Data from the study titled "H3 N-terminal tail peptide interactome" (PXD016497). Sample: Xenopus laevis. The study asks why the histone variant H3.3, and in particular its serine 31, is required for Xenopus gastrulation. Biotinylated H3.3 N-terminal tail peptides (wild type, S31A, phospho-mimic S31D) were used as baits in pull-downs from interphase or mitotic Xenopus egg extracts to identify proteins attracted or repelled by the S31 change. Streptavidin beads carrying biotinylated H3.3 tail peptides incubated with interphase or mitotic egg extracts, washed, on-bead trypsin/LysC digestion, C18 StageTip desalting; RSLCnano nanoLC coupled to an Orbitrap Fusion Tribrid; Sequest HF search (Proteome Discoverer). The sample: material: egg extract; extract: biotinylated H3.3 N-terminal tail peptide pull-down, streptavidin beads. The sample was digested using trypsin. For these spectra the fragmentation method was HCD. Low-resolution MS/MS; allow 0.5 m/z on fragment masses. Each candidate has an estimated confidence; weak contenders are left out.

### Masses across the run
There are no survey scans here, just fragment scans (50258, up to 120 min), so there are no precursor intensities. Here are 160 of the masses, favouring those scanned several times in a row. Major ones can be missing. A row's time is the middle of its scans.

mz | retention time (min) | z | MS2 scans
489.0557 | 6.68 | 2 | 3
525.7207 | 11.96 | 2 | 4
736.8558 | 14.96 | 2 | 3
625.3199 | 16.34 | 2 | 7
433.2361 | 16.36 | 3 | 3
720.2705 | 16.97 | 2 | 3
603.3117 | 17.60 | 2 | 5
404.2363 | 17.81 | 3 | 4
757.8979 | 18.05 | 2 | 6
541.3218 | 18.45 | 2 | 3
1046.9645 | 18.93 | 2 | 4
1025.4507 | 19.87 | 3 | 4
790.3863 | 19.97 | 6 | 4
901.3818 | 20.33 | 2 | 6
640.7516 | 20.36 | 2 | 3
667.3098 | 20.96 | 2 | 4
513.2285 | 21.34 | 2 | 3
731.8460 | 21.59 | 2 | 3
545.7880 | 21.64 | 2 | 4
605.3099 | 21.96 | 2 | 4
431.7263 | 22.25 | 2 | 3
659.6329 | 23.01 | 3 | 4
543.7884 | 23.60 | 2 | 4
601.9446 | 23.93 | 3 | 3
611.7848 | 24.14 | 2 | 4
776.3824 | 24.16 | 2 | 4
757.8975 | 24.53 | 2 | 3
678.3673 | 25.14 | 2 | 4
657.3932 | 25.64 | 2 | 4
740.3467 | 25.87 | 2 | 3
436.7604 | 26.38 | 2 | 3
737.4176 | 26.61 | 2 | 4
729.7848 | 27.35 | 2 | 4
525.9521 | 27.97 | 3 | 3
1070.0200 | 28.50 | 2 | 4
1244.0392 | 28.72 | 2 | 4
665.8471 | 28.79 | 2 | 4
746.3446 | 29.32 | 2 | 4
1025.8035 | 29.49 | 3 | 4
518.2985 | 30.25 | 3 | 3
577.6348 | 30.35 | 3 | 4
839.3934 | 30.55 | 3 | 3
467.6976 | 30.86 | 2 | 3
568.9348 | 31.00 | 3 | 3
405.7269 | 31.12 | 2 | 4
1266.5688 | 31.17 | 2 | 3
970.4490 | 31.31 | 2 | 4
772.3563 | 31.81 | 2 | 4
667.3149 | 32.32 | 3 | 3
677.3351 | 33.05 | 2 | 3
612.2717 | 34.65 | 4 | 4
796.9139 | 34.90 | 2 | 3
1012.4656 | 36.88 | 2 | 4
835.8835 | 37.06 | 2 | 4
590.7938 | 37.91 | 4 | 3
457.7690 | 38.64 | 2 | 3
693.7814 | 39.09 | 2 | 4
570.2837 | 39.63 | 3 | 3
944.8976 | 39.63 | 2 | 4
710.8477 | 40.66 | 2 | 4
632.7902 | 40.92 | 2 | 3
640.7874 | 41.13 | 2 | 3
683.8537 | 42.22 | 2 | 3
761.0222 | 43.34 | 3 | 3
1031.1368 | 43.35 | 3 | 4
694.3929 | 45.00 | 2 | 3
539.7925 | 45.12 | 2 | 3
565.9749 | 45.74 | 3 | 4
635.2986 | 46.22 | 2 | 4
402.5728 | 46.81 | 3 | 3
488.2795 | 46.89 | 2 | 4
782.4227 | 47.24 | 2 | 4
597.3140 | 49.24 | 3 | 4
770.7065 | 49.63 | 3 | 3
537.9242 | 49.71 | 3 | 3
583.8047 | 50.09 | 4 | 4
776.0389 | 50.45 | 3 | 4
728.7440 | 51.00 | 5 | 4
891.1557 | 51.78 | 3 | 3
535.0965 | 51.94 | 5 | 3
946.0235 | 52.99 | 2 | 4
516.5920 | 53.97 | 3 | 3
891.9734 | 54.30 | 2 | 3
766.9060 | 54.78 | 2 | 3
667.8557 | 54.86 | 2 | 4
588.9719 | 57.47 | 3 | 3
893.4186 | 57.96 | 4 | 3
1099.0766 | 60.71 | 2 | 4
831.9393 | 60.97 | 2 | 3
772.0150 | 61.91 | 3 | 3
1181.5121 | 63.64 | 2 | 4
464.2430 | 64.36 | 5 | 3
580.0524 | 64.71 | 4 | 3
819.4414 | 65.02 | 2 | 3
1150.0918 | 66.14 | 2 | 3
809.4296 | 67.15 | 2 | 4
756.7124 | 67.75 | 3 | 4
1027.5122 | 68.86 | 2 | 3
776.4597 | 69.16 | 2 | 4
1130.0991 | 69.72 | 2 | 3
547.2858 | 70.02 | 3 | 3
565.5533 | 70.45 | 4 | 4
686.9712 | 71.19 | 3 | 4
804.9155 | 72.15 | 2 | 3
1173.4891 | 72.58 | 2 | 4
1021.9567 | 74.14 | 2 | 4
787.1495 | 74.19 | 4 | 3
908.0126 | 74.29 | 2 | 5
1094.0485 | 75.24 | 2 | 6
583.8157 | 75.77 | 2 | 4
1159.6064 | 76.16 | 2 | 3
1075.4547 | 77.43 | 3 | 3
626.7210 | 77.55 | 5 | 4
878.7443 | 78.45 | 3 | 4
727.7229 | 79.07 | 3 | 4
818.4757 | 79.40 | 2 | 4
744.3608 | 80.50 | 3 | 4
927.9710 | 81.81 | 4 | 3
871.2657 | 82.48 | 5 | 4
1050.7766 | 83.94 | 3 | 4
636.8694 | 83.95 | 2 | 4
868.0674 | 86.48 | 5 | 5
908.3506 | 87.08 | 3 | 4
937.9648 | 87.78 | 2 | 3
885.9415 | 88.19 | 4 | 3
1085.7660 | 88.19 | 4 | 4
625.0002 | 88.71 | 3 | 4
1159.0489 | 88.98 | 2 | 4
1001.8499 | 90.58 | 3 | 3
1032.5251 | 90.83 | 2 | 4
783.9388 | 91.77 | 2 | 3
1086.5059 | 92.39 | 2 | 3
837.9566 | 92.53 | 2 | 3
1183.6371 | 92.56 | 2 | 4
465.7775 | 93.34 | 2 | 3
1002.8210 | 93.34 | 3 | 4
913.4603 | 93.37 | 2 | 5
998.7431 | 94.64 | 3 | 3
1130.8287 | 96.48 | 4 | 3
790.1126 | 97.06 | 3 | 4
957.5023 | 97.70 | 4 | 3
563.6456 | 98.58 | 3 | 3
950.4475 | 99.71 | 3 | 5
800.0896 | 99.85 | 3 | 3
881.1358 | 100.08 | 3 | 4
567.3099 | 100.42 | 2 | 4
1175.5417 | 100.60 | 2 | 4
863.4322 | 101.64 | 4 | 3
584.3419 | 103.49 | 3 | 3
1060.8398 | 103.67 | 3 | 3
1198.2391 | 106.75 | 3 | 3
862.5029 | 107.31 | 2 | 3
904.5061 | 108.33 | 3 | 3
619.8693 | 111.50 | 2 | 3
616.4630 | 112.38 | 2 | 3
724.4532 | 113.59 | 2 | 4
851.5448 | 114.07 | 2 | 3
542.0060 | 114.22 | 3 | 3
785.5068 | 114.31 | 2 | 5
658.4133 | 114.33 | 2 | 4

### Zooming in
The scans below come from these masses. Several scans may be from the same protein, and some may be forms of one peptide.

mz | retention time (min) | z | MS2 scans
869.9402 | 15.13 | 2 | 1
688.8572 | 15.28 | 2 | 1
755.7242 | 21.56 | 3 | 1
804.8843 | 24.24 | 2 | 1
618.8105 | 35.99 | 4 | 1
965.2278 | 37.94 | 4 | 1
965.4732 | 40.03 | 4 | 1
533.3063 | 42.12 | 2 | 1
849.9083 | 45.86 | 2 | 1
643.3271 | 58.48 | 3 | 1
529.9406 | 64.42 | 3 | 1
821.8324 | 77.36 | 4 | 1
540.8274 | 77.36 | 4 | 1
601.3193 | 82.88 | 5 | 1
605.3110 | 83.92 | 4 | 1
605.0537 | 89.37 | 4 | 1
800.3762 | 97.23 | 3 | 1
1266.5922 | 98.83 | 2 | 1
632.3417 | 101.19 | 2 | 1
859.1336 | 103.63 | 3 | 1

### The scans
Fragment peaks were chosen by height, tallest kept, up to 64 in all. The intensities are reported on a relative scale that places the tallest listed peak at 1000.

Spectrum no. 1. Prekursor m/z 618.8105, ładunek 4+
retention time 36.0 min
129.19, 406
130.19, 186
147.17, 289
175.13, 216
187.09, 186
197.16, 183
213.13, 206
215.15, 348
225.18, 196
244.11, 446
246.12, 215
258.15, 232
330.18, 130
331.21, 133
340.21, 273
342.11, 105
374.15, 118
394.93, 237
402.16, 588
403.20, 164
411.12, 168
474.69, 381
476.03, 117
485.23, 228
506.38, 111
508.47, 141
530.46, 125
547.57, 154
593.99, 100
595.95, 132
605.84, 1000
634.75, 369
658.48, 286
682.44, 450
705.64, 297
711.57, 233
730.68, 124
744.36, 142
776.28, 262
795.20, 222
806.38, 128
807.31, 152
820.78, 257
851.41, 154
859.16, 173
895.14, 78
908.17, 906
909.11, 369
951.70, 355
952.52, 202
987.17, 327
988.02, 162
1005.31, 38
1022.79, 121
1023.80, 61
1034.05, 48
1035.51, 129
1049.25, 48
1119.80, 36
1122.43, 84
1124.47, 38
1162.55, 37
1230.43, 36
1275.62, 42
Plausible peptides: {"ELDAAASPEEKTRLNEELTEAR": "almost certain"}
Protein: Eukaryotic Translation initiation factor 4 gamma 1 isoform X1 (eif4g1.L, A0A8J0V8H5)
Ion assignments:
y1 175.13
a2 215.15
b2-H2O 225.18
y2 246.12
a3 330.18
b3-H2O 340.21
b4-H2O 411.12
y4 476.03
y13+++ 530.46
y15+++ 605.84
y16+++ 634.75
b7 or y17+++ 658.48
y18+++ 682.44
y12++ 730.68
y20+++ 744.36
y13++ 795.20
y15++ 908.17
y16++ 951.70
y17++ 987.17
y18++ 1022.79
b11-NH3 1124.47
y10 1230.43

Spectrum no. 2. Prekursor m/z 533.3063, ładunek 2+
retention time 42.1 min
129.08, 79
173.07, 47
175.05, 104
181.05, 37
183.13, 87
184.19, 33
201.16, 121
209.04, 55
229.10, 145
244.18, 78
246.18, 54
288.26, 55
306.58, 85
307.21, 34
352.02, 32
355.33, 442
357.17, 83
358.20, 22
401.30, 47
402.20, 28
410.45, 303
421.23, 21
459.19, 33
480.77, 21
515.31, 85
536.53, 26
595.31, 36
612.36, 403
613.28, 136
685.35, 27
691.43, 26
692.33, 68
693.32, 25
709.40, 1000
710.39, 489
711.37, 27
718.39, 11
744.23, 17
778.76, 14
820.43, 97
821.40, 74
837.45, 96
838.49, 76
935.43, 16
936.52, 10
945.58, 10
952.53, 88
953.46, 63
Plausible peptides: {"LDQPPNLLR": "almost certain"}
Protein: Eukaryotic Translation initiation factor 4 gamma 1 isoform X1 (eif4g1.L, A0A8J0V8H5)
Ion assignments:
y1 175.05
a2 201.16
b2 229.10
y2 288.26
y5++ 306.58
y6++ 355.33
b3 357.17
b3 M+1 358.20
y3 401.30
y4 515.31
y5-NH3 595.31
y5 612.36
y5 M+1 613.28
y6-H2O 691.43
y6-NH3 692.33
y6-NH3 M+1 693.32
y6 709.40
y6 M+1 710.39
y7-NH3 820.43
y7 837.45
y8-NH3 935.43
y8-NH3 M+1 936.52
y8 952.53
y8 M+1 953.46

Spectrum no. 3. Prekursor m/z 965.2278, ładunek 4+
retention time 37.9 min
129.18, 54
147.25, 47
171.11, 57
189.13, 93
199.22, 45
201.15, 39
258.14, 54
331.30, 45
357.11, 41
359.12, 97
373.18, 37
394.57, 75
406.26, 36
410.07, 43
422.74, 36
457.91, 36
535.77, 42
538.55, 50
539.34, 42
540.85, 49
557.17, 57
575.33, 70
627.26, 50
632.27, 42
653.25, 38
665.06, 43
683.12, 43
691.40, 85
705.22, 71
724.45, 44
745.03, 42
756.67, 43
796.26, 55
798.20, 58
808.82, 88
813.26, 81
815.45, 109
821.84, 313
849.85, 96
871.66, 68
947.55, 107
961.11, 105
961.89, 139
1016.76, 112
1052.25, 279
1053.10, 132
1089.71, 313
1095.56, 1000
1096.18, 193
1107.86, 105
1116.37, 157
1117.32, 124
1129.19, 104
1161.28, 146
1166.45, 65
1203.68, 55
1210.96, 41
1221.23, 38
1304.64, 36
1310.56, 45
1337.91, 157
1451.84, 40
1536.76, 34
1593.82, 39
Plausible peptides: {"TSSTPTPPQSTVGSAEVQANGESVHHVTVVVRPDDGSK": "highly likely"}
Protein: a variant or close relative of Eukaryotic Translation initiation factor 4 gamma 1 isoform X1 (eif4g1.L, A0A8J0V8H5)
Ion assignments:
y1-H2O 129.18
y1 147.25
b2-H2O 171.11
b2 189.13
b3-H2O 258.14
b4-H2O 359.12
y4 406.26
b6-H2O 557.17
b6 575.33
precursor-H2O++++ 961.11
b20-H2O++ 961.89
y19++ 1016.76
y20++ 1052.25
y32-H2O+++ or y32-NH3+++ 1089.71
y32+++ 1095.56
y21++ 1116.37
y33+++ 1129.19
y34+++ 1161.28
y23-H2O++ 1221.23
b14-H2O 1310.56
y26++ 1337.91
y31++ 1593.82

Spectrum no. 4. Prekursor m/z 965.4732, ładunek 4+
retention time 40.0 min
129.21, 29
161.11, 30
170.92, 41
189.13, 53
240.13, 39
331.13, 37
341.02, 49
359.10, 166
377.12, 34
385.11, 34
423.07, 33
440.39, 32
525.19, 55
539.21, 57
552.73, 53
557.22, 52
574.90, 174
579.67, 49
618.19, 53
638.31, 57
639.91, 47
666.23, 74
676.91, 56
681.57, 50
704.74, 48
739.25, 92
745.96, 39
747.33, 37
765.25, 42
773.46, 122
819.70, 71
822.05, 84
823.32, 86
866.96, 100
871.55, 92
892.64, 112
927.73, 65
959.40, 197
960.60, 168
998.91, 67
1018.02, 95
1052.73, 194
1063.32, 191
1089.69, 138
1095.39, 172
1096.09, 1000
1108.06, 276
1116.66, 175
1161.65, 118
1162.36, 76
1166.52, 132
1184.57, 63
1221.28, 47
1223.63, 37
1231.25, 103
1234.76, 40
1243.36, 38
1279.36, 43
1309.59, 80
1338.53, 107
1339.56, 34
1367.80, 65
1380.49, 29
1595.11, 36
Relative to scan 3, this peptide measures about 0.98 Da heavier. Shared peaks include scan 3's b2, y20++, y21++ and y34+++.
Plausible peptides: {"TSSTPTPPQSTVGSAEVQAN(+0.98)GESVHHVTVVVRPDDGSK": "more likely than not"}
Protein: a variant or close relative of Eukaryotic Translation initiation factor 4 gamma 1 isoform X1 (eif4g1.L, A0A8J0V8H5), if the peptide is right
Ion assignments:
y1-H2O 129.21
a2 161.11
b2 189.13
b4-H2O 359.10
b4 377.12
b6-H2O 557.22
y6 618.19
y14++ 773.46
y15++ 823.32
y16++ 866.96
y26+++ 892.64
y28+++ or y18++ 959.40
y20++ 1052.73
y31+++ 1063.32
y32-H2O+++ 1089.69
y21++ 1116.66
y34+++ 1161.65
b12-H2O or y22++ 1166.52
b12 1184.57
b13-H2O 1223.63
y25++ 1309.59
y26++ 1338.53

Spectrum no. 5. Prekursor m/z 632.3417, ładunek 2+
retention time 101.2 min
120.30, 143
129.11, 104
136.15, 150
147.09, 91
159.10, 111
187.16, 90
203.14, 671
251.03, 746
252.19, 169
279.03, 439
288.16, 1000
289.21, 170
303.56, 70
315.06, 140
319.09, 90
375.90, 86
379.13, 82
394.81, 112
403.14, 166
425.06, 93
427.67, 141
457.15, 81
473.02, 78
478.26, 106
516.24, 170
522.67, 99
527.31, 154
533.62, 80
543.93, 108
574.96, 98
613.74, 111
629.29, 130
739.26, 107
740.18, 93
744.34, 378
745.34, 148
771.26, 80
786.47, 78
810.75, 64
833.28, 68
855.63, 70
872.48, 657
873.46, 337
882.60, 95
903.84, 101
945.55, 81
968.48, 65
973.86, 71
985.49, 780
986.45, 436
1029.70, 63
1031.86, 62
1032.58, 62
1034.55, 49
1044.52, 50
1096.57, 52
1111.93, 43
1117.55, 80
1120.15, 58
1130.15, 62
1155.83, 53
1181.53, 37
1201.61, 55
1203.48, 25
Plausible peptides: {"FMLQDLIDLR": "highly likely", "FMLQDIIDLR": "less likely"}
Leucine and isoleucine cannot be told apart here.
Protein: Eukaryotic Translation initiation factor 4 gamma 1 isoform X1 (eif4g1.L, A0A8J0V8H5)
Ion assignments (first sequence):
a2 251.03
b2 279.03
y2 288.16
y5++ 315.06
y3 403.14
y7-H2O++ 427.67
y4 516.24
y5 629.29
y6 744.34
y6 M+1 745.34
y7 872.48
y7 M+1 873.46
y8-NH3 968.48
y8 985.49
y8 M+1 986.45

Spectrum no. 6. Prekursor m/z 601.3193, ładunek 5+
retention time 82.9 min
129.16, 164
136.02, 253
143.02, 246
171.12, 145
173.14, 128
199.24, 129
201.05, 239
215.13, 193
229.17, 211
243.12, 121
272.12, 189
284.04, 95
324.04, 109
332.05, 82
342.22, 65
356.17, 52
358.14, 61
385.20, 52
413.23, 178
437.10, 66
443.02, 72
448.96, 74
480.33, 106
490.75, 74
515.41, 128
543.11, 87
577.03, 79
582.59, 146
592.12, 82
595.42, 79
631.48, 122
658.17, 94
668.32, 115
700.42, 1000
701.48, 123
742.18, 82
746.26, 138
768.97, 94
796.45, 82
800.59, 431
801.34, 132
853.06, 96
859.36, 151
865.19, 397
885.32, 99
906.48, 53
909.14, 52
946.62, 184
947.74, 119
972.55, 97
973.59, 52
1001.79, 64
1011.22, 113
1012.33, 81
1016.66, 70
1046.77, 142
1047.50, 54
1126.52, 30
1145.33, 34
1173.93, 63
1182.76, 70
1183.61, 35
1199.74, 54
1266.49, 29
Plausible peptides: {"GLIEIISNAAEYESIPIRHHEDNLLR": "almost certain"}
Protein: U5 small nuclear ribonucleoprotein 200 kDa helicase (snrnp200.S, A0A1L8GS40)
Ion assignments:
imm(Y) 136.02
a2 or b3++ 143.02
b2 171.12
b3 284.04
a4 385.20
b4 413.23
y7++ 448.96
y4 515.41
y14+++ 577.03
y9++ 595.42
y15+++ 631.48
y11++ 700.42
b14++ 746.26
y13++ 800.59
y14++ 865.19
y15++ 946.62
y16++ 1011.22
y17++ 1046.77
y20++ 1182.76

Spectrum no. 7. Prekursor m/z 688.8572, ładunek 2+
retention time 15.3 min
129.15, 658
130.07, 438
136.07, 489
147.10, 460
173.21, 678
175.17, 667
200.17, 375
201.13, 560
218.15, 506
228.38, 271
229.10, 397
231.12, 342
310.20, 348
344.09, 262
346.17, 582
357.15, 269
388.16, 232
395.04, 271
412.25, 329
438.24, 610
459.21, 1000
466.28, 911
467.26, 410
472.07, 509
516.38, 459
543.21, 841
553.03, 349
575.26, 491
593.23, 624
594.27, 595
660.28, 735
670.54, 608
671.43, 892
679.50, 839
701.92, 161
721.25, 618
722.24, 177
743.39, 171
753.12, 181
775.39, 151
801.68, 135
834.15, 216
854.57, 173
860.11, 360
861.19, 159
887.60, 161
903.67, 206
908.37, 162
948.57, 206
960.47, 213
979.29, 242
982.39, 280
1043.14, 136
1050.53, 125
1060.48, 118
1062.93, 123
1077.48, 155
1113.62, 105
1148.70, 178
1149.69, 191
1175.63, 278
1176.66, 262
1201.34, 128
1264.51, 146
Plausible peptides: {"LDAENIKPGEYK": "almost certain"}
Protein: Eukaryotic Translation initiation factor 4 gamma 1 isoform X1 (eif4g1.L, A0A8J0V8H5)
Ion assignments:
y1-H2O 129.15
imm(Y) 136.07
y1 147.10
a2 201.13
b2 229.10
y2 310.20
b5 543.21
y10++ or y5-H2O 575.26
y5 593.23
precursor-H2O++ 679.50
y6 721.25
y6 M+1 722.24
y8 948.57
b10-NH3 1050.53
y9-NH3 1060.48
y9 1077.48
y10 1148.70

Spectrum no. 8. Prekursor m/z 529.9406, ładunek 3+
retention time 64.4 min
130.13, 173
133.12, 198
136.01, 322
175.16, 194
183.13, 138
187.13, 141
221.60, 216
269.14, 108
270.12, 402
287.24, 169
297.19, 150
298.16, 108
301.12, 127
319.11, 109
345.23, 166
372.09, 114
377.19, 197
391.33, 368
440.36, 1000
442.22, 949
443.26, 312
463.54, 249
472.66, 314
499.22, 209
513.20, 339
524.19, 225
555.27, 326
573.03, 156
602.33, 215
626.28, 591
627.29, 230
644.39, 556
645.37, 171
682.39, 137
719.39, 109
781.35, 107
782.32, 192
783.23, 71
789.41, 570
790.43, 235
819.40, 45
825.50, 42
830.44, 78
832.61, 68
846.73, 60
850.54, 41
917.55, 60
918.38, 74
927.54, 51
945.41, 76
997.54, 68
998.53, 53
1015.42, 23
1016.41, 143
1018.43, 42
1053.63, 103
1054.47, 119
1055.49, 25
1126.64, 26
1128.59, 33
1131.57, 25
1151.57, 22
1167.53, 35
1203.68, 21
Plausible peptides: {"QWFEAHYALPLGR": "almost certain"}
Protein: Small ribosomal subunit protein eS8 (rps8, Q7SYU0)
Ion assignments:
imm(Y) 136.01
y1 175.16
y4++ 221.60
b2-H2O 297.19
y3 345.23
b6-H2O++ 391.33
y4 442.22
y4 M+1 443.26
y8++ 463.54
b7-H2O++ 472.66
y9++ 499.22
precursor-H2O+++ 524.19
y5 555.27
y6 626.28
y6 M+1 627.29
b6-H2O 781.35
y7 789.41
y7 M+1 790.43
b7-NH3 945.41
y9 997.54
y9 M+1 998.53
b8-H2O 1015.42
y10 1126.64
b9-H2O 1128.59

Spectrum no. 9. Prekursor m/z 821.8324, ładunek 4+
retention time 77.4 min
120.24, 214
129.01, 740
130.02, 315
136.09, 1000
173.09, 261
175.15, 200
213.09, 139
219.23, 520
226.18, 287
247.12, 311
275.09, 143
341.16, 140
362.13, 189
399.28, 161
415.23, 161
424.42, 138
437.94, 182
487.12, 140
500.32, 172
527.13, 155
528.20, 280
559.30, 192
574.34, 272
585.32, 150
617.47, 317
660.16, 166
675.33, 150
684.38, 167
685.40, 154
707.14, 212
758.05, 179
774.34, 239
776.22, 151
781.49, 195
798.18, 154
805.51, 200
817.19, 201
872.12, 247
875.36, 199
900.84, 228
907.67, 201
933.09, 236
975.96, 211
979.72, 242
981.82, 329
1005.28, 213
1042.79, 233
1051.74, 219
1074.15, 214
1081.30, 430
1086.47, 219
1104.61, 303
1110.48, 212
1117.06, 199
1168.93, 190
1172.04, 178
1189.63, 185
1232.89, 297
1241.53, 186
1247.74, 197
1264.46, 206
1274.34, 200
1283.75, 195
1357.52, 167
Plausible peptides: not identified

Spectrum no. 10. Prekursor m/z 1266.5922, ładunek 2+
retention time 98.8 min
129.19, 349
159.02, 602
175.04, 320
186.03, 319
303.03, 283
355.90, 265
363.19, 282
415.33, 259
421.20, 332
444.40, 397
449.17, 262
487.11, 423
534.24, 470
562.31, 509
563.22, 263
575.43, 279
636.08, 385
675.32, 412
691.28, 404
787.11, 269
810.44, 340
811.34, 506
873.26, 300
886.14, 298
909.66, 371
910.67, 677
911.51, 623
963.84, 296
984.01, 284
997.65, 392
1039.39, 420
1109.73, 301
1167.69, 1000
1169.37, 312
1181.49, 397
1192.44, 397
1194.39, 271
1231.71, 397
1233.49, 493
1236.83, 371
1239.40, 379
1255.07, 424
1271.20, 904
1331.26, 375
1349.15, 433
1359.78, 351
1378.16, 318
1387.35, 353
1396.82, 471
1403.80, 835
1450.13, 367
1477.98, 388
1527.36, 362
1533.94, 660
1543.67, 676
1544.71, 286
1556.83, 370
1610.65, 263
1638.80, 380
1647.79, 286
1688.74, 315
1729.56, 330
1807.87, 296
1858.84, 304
Plausible peptides: {"IFDWIEANFNDQQTSSNTFVR": "almost certain"}
Protein: a variant or close relative of Eukaryotic Translation initiation factor 4 gamma 1 isoform X1 (eif4g1.L, A0A8J0V8H5)
Ion assignments:
imm(W) 159.02
y1 175.04
y3 421.20
b4 562.31
y10-H2O++ 575.43
b5 675.32
y7 810.44
y9 1039.39
y10 1167.69
y12 1396.82
y13 1543.67
y13 M+1 1544.71

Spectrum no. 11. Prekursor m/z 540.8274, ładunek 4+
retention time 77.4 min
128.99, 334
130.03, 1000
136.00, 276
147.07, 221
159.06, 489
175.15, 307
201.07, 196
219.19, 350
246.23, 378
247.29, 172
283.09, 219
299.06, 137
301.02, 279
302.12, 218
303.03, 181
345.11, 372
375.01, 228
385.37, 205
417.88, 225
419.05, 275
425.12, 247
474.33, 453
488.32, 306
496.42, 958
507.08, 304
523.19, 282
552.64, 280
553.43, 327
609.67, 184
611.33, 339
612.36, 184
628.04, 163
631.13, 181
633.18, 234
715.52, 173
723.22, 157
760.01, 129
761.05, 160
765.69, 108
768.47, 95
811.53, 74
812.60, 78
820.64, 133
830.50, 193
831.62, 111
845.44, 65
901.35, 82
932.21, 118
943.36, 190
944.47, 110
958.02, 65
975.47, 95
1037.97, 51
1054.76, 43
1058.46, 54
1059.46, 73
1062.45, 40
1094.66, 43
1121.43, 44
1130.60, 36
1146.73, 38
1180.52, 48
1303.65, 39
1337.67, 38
Plausible peptides: {"RLDLIHTAALLLDKNNLVK": "almost certain"}
Protein: U5 small nuclear ribonucleoprotein 200 kDa helicase (snrnp200.S, A0A1L8GS40)
Ion assignments:
a1 or y1-H2O 128.99
y1-NH3 130.03
b2++ 136.00
y1 147.07
y2 246.23
b6++ 375.01
b3 385.37
b7++ 425.12
b9++ 496.42
b10++ 552.64
b11++ 609.67
b5 611.33
y17+++ 631.13
y6 715.52
b13++ 723.22
y7-H2O 812.60
y7 830.50
y7 M+1 831.62
b16++ 901.35
y8 943.36
y8 M+1 944.47
b17++ 958.02

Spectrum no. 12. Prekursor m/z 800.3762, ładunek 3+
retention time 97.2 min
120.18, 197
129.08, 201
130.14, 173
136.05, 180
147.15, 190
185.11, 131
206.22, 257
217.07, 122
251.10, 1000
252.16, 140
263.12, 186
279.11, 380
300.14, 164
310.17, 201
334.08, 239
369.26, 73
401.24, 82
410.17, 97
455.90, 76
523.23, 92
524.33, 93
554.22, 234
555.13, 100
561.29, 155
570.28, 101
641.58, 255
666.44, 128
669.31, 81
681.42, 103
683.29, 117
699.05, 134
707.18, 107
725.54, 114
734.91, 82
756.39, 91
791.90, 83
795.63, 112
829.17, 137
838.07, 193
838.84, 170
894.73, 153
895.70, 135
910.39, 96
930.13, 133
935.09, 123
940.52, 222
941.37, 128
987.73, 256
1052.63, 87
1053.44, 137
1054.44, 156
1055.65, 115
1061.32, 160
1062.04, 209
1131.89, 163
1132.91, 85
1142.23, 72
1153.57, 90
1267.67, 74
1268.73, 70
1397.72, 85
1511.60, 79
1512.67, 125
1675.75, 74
Plausible peptides: {"MFFDALYDEDVIKEEPFYK": "almost certain"}
Protein: Eukaryotic Translation initiation factor 4 gamma 1 isoform X1 (eif4g1.L, A0A8J0V8H5)
Ion assignments:
imm(F) 120.18
y1-H2O 129.08
imm(Y) 136.05
y1 147.15
a2 251.10
b2 279.11
y2 310.17
b4-H2O 523.23
y4 554.22
y4 M+1 555.13
y5 683.29
y11++ 699.05
y12++ 756.39
y13++ 838.07
y14++ 894.73
y15++ 930.13
y7 940.52
y7 M+1 941.37
y16++ 987.73
y8 1053.44
y17++ 1061.32
y10 1267.67
y10 M+1 1268.73
y12 1511.60

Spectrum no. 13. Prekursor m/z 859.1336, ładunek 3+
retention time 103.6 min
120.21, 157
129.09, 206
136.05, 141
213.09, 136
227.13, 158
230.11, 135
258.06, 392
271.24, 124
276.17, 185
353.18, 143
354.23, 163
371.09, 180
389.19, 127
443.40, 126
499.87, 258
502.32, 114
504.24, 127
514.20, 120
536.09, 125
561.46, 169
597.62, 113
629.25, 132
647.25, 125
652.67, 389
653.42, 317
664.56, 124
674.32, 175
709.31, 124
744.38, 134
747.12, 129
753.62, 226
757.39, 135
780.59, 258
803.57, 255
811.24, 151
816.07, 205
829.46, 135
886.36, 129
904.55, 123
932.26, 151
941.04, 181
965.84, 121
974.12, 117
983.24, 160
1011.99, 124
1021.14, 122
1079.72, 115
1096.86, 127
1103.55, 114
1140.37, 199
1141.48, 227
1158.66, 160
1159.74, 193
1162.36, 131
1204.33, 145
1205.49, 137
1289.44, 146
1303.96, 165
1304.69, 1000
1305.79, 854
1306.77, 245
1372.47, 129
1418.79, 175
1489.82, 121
Plausible peptides: {"QEIFQEQLAAIPEFKELGPLFK": "almost certain"}
Protein: Coatomer subunit gamma (XELAEV_18024004mg, A0A974HPU5)
Ion assignments:
imm(F) 120.21
y1-H2O 129.09
a2 230.11
b2 258.06
y2-H2O 276.17
b3-H2O 353.18
b3-NH3 354.23
b3 371.09
y3-H2O 389.19
y4 504.24
y5 561.46
b5-NH3 629.25
y11++ 652.67
y6 674.32
y12++ 709.31
b6-H2O 757.39
y14++ 780.59
y7 803.57
b7-NH3 886.36
y17++ 965.84
y19++ 1103.55
b20++ or b10-NH3 1141.48
b10 1158.66
y20++ 1159.74
y11 1304.69
y11 M+1 1305.79

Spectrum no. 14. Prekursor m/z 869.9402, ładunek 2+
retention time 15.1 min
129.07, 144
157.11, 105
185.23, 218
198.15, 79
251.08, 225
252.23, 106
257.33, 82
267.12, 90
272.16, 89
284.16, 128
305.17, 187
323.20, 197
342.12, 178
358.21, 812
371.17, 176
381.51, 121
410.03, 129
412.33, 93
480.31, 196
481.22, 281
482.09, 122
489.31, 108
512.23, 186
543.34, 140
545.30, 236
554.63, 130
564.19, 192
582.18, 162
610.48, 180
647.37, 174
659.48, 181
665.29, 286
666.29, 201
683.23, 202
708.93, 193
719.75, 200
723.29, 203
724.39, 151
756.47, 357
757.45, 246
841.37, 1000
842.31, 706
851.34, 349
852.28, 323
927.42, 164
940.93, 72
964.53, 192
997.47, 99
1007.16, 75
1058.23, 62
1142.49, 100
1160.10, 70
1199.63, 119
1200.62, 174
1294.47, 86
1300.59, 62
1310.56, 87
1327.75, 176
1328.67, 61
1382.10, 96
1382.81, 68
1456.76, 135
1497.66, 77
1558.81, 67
Plausible peptides: {"SPVQQSNALSGGPGTPGGK": "highly likely"}
Protein: Transcription factor Sox-3-B (sox3-b, Q5FWM3)
Ion assignments:
y1-H2O 129.07
a2 157.11
b2 185.23
b3 284.16
y4 358.21
b4 412.33
a5 512.23
b6-NH3 610.48
b7-H2O 723.29
y11 927.42
y14 1199.63
y15-NH3 1310.56
y15 1327.75
y15 M+1 1328.67

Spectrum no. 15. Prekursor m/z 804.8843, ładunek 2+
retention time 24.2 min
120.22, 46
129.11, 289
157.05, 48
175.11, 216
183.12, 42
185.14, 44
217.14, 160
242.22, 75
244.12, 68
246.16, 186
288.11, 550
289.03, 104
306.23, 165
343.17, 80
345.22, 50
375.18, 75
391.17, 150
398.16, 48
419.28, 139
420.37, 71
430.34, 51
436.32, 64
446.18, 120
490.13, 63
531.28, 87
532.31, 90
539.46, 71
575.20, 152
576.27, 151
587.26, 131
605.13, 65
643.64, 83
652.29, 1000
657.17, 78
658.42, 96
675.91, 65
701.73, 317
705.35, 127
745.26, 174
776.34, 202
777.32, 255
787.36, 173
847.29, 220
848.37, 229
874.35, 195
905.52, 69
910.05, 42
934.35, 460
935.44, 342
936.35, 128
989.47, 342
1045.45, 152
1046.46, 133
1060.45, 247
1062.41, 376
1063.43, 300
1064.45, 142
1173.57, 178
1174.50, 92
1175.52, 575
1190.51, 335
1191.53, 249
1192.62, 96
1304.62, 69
Plausible peptides: {"FSALQQSAAESQDAR": "almost certain"}
Protein: a variant or close relative of Eukaryotic Translation initiation factor 4 gamma 1 isoform X1 (eif4g1.L, A0A8J0V8H5)
Ion assignments:
y1-H2O 157.05
y1 175.11
b2-H2O 217.14
y2 246.16
b3-H2O 288.11
b3 306.23
y3-H2O 343.17
a4 391.17
b4 419.28
y5 576.27
y12++ 652.29
b6-NH3 658.42
y6 705.35
b7-NH3 745.26
y7 776.34
y8 847.29
y9 934.35
y9 M+1 935.44
y10-NH3 1045.45
y10 1062.41
y10 M+1 1063.43
y11-NH3 1173.57
y11-NH3 M+1 1174.50
y11 1190.51
y11 M+1 1191.53

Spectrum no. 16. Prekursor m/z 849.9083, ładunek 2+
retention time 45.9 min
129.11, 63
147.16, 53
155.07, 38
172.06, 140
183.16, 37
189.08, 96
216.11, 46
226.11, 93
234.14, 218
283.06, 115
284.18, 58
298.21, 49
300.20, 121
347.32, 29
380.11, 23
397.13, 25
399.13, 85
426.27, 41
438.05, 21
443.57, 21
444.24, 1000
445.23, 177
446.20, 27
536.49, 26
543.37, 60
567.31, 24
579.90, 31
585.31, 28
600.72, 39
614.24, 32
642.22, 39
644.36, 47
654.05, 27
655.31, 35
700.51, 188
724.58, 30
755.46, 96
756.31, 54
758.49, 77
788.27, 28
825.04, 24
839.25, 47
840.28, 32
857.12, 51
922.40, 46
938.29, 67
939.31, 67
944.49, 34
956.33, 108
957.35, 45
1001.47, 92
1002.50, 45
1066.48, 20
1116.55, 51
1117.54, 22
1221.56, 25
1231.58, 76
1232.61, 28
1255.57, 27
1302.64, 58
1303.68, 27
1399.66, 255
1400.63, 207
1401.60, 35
Plausible peptides: {"GNQPADDGWNTVPISK": "almost certain"}
Protein: a variant or close relative of Eukaryotic Translation initiation factor 4 gamma 1 isoform X1 (eif4g1.L, A0A8J0V8H5)
Ion assignments:
y1-H2O 129.11
y1 147.16
b2-NH3 155.07
b2 172.06
y2-H2O 216.11
y2 234.14
b3-NH3 283.06
b3 300.20
y3 347.32
b4-NH3 380.11
b4 397.13
y4-H2O 426.27
y4 444.24
y4 M+1 445.23
y5 543.37
y6 644.36
y13++ 700.51
y14-H2O++ or b8 755.46
y7 758.49
y8 944.49
y9 1001.47
y9 M+1 1002.50
y10 1116.55
y10 M+1 1117.54
y11 1231.58
y11 M+1 1232.61
b12 1255.57
y12 1302.64
y12 M+1 1303.68
y13 1399.66
y13 M+1 1400.63

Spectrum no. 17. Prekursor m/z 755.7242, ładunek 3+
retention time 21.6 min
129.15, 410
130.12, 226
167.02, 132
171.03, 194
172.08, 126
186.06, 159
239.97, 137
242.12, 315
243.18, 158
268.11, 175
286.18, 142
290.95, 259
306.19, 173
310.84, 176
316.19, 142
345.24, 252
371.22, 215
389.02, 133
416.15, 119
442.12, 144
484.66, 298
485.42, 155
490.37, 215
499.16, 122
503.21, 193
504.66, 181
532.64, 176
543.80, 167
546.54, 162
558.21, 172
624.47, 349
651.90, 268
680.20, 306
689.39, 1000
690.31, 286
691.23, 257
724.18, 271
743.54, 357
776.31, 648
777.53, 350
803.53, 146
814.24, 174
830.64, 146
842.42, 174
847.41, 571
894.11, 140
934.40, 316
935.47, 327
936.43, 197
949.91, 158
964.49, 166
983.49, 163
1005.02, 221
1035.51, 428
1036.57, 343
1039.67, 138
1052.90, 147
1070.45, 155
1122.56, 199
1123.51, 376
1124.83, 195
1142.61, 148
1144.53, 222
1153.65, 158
Plausible peptides: {"LKEINVGSNSTSTSASPSTLSGK": "highly likely"}
Protein: a variant or close relative of Phosphatidylinositol-binding clathrin assembly protein (XELAEV_18042100mg, A0A974C4L6)
Ion assignments:
y1-H2O 129.15
y2-H2O or b3++ 186.06
b2 242.12
y7++ 345.24
b3 371.22
y7 689.39
y7 M+1 690.31
y8 776.31
y9 847.41
y10 934.40
y11 1035.51
y11 M+1 1036.57
y12 1122.56

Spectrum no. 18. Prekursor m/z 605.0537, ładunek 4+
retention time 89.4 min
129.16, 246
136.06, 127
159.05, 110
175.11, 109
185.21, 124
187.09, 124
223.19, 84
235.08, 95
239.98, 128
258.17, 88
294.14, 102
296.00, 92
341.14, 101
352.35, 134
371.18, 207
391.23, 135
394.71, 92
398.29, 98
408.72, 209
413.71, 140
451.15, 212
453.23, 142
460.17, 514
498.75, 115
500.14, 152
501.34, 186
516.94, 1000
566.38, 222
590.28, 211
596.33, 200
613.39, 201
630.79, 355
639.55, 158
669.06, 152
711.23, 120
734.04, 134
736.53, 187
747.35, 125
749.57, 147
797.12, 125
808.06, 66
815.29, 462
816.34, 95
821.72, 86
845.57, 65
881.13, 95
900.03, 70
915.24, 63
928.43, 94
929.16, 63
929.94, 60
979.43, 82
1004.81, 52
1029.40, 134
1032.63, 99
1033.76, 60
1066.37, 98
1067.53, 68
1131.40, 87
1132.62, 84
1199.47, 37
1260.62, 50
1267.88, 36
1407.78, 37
Plausible peptides: {"HLSDHLSELVEQTLSDLEHSK": "almost certain"}
Protein: U5 small nuclear ribonucleoprotein 200 kDa helicase (snrnp200.S, A0A1L8GS40)
Ion assignments:
y1-H2O 129.16
a2 223.19
b5++ 296.00
b6++ 352.35
y3 371.18
b4 453.23
b8++ 460.17
y4 500.14
b9++ 516.94
b10++ 566.38
b5 590.28
y5-NH3 or b16-H2O+++ 596.33
y5 613.39
b11++ 630.79
y6-NH3 711.23
b13-H2O++ 736.53
y7 815.29
y7 M+1 816.34
b15++ 845.57
y8 928.43
y9 1029.40
b9 1032.63
b9 M+1 1033.76
b10 or y20-H2O++ 1131.40
b11 1260.62

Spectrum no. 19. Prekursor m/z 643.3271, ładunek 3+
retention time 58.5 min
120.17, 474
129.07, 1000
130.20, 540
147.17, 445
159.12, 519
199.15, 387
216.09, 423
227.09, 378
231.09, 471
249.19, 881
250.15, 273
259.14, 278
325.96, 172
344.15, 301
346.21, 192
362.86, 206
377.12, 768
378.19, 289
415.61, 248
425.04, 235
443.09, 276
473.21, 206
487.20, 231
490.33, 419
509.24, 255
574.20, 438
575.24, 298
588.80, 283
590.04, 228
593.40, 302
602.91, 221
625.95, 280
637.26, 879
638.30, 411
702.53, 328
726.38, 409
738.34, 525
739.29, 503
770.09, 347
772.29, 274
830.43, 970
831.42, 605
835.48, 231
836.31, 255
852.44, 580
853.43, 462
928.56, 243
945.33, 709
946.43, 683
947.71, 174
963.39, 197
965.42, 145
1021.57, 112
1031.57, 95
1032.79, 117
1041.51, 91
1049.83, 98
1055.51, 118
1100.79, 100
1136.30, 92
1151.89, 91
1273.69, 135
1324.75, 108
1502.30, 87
Plausible peptides: {"EFLSKDQDINTFITEK": "almost certain"}
Protein: Eukaryotic Translation initiation factor 4 gamma 1 isoform X1 (eif4g1.L, A0A8J0V8H5)
Ion assignments:
imm(F) 120.17
y1-H2O 129.07
y1 147.17
a2 249.19
y2-NH3 or b2-H2O 259.14
y3 377.12
b7++ 425.04
y4-NH3 or b8-H2O++ 473.21
y4 490.33
y5 637.26
y5 M+1 638.30
y12++ 726.38
y6 738.34
y13++ 770.09
b7-H2O 830.43
b7-H2O M+1 831.42
y7-NH3 835.48
y7 852.44
b8 963.39
y8 965.42

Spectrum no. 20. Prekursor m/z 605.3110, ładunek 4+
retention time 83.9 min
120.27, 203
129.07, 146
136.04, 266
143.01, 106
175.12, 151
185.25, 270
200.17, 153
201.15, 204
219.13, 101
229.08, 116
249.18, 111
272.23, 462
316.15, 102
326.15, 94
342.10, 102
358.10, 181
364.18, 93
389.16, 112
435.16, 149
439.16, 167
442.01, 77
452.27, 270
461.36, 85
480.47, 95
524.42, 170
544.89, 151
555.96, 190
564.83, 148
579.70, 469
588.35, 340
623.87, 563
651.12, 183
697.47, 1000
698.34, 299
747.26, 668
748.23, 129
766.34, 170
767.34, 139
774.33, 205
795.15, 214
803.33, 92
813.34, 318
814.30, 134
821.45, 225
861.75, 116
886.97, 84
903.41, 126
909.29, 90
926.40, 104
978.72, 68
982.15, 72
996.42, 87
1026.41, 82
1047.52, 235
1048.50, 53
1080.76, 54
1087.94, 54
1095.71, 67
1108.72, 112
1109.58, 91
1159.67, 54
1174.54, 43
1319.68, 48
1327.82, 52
Plausible peptides: {"QVLDLEDLVFAQGSHFMANKR": "almost certain"}
Protein: U5 small nuclear ribonucleoprotein 200 kDa helicase (snrnp200.S, A0A1L8GS40)
Ion assignments:
y1 175.12
b4-NH3 439.16
y7++ 452.27
y9++ 524.42
y10++ 588.35
y11++ 623.87
y12++ 697.47
y13++ 747.26
y6 766.34
y14++ 803.33
b7 813.34
b7 M+1 814.30
y7 903.41
b8 926.40
y17++ 982.15
y9 1047.52
y9 M+1 1048.50

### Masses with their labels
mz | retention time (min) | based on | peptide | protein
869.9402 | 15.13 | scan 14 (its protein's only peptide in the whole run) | SPVQQSNALSGGPGTPGGK | sox3-b (rests on one peptide)
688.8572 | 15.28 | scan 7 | LDAENIKPGEYK | eif4g1.L
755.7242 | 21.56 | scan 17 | LKEINVGSNSTSTSASPSTLSGK | a variant or close relative of Phosphatidylinositol-binding clathrin assembly protein (A0A974C4L6)
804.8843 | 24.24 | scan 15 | FSALQQSAAESQDAR | a variant or close relative of eif4g1.L
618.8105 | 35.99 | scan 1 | ELDAAASPEEKTRLNEELTEAR | eif4g1.L
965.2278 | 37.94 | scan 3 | TSSTPTPPQSTVGSAEVQANGESVHHVTVVVRPDDGSK | a variant or close relative of eif4g1.L
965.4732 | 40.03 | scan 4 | TSSTPTPPQSTVGSAEVQAN(+0.98)GESVHHVTVVVRPDDGSK (uncertain) | a variant or close relative of eif4g1.L, if the peptide is right
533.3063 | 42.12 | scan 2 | LDQPPNLLR | eif4g1.L
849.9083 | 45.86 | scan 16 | GNQPADDGWNTVPISK | a variant or close relative of eif4g1.L
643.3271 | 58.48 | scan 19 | EFLSKDQDINTFITEK | eif4g1.L
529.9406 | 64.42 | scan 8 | QWFEAHYALPLGR | rps8
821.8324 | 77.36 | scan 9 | not assigned | -
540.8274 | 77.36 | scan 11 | RLDLIHTAALLLDKNNLVK | snrnp200.S
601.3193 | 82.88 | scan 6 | GLIEIISNAAEYESIPIRHHEDNLLR | snrnp200.S
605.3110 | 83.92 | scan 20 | QVLDLEDLVFAQGSHFMANKR | snrnp200.S
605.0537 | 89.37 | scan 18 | HLSDHLSELVEQTLSDLEHSK | snrnp200.S
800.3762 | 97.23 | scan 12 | MFFDALYDEDVIKEEPFYK | eif4g1.L
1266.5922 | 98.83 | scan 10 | IFDWIEANFNDQQTSSNTFVR | a variant or close relative of eif4g1.L
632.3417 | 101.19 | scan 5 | FMLQDLIDLR | eif4g1.L
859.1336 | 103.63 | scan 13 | QEIFQEQLAAIPEFKELGPLFK | Coatomer subunit gamma (A0A974HPU5)

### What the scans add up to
- Scans 1, 2, 3, 5, 7, 10, 12, 15, 16 and 19: 10 peptides of Eukaryotic Translation initiation factor 4 gamma 1 isoform X1 (eif4g1.L, A0A8J0V8H5) or of its close relatives. Scan 4 may belong here too.
- Scans 6, 11, 18 and 20: 4 peptides of U5 small nuclear ribonucleoprotein 200 kDa helicase (snrnp200.S, A0A1L8GS40). These scans cover residues 406-426, 952-970, 1779-1799 and 1843-1868 of its 2135 residues.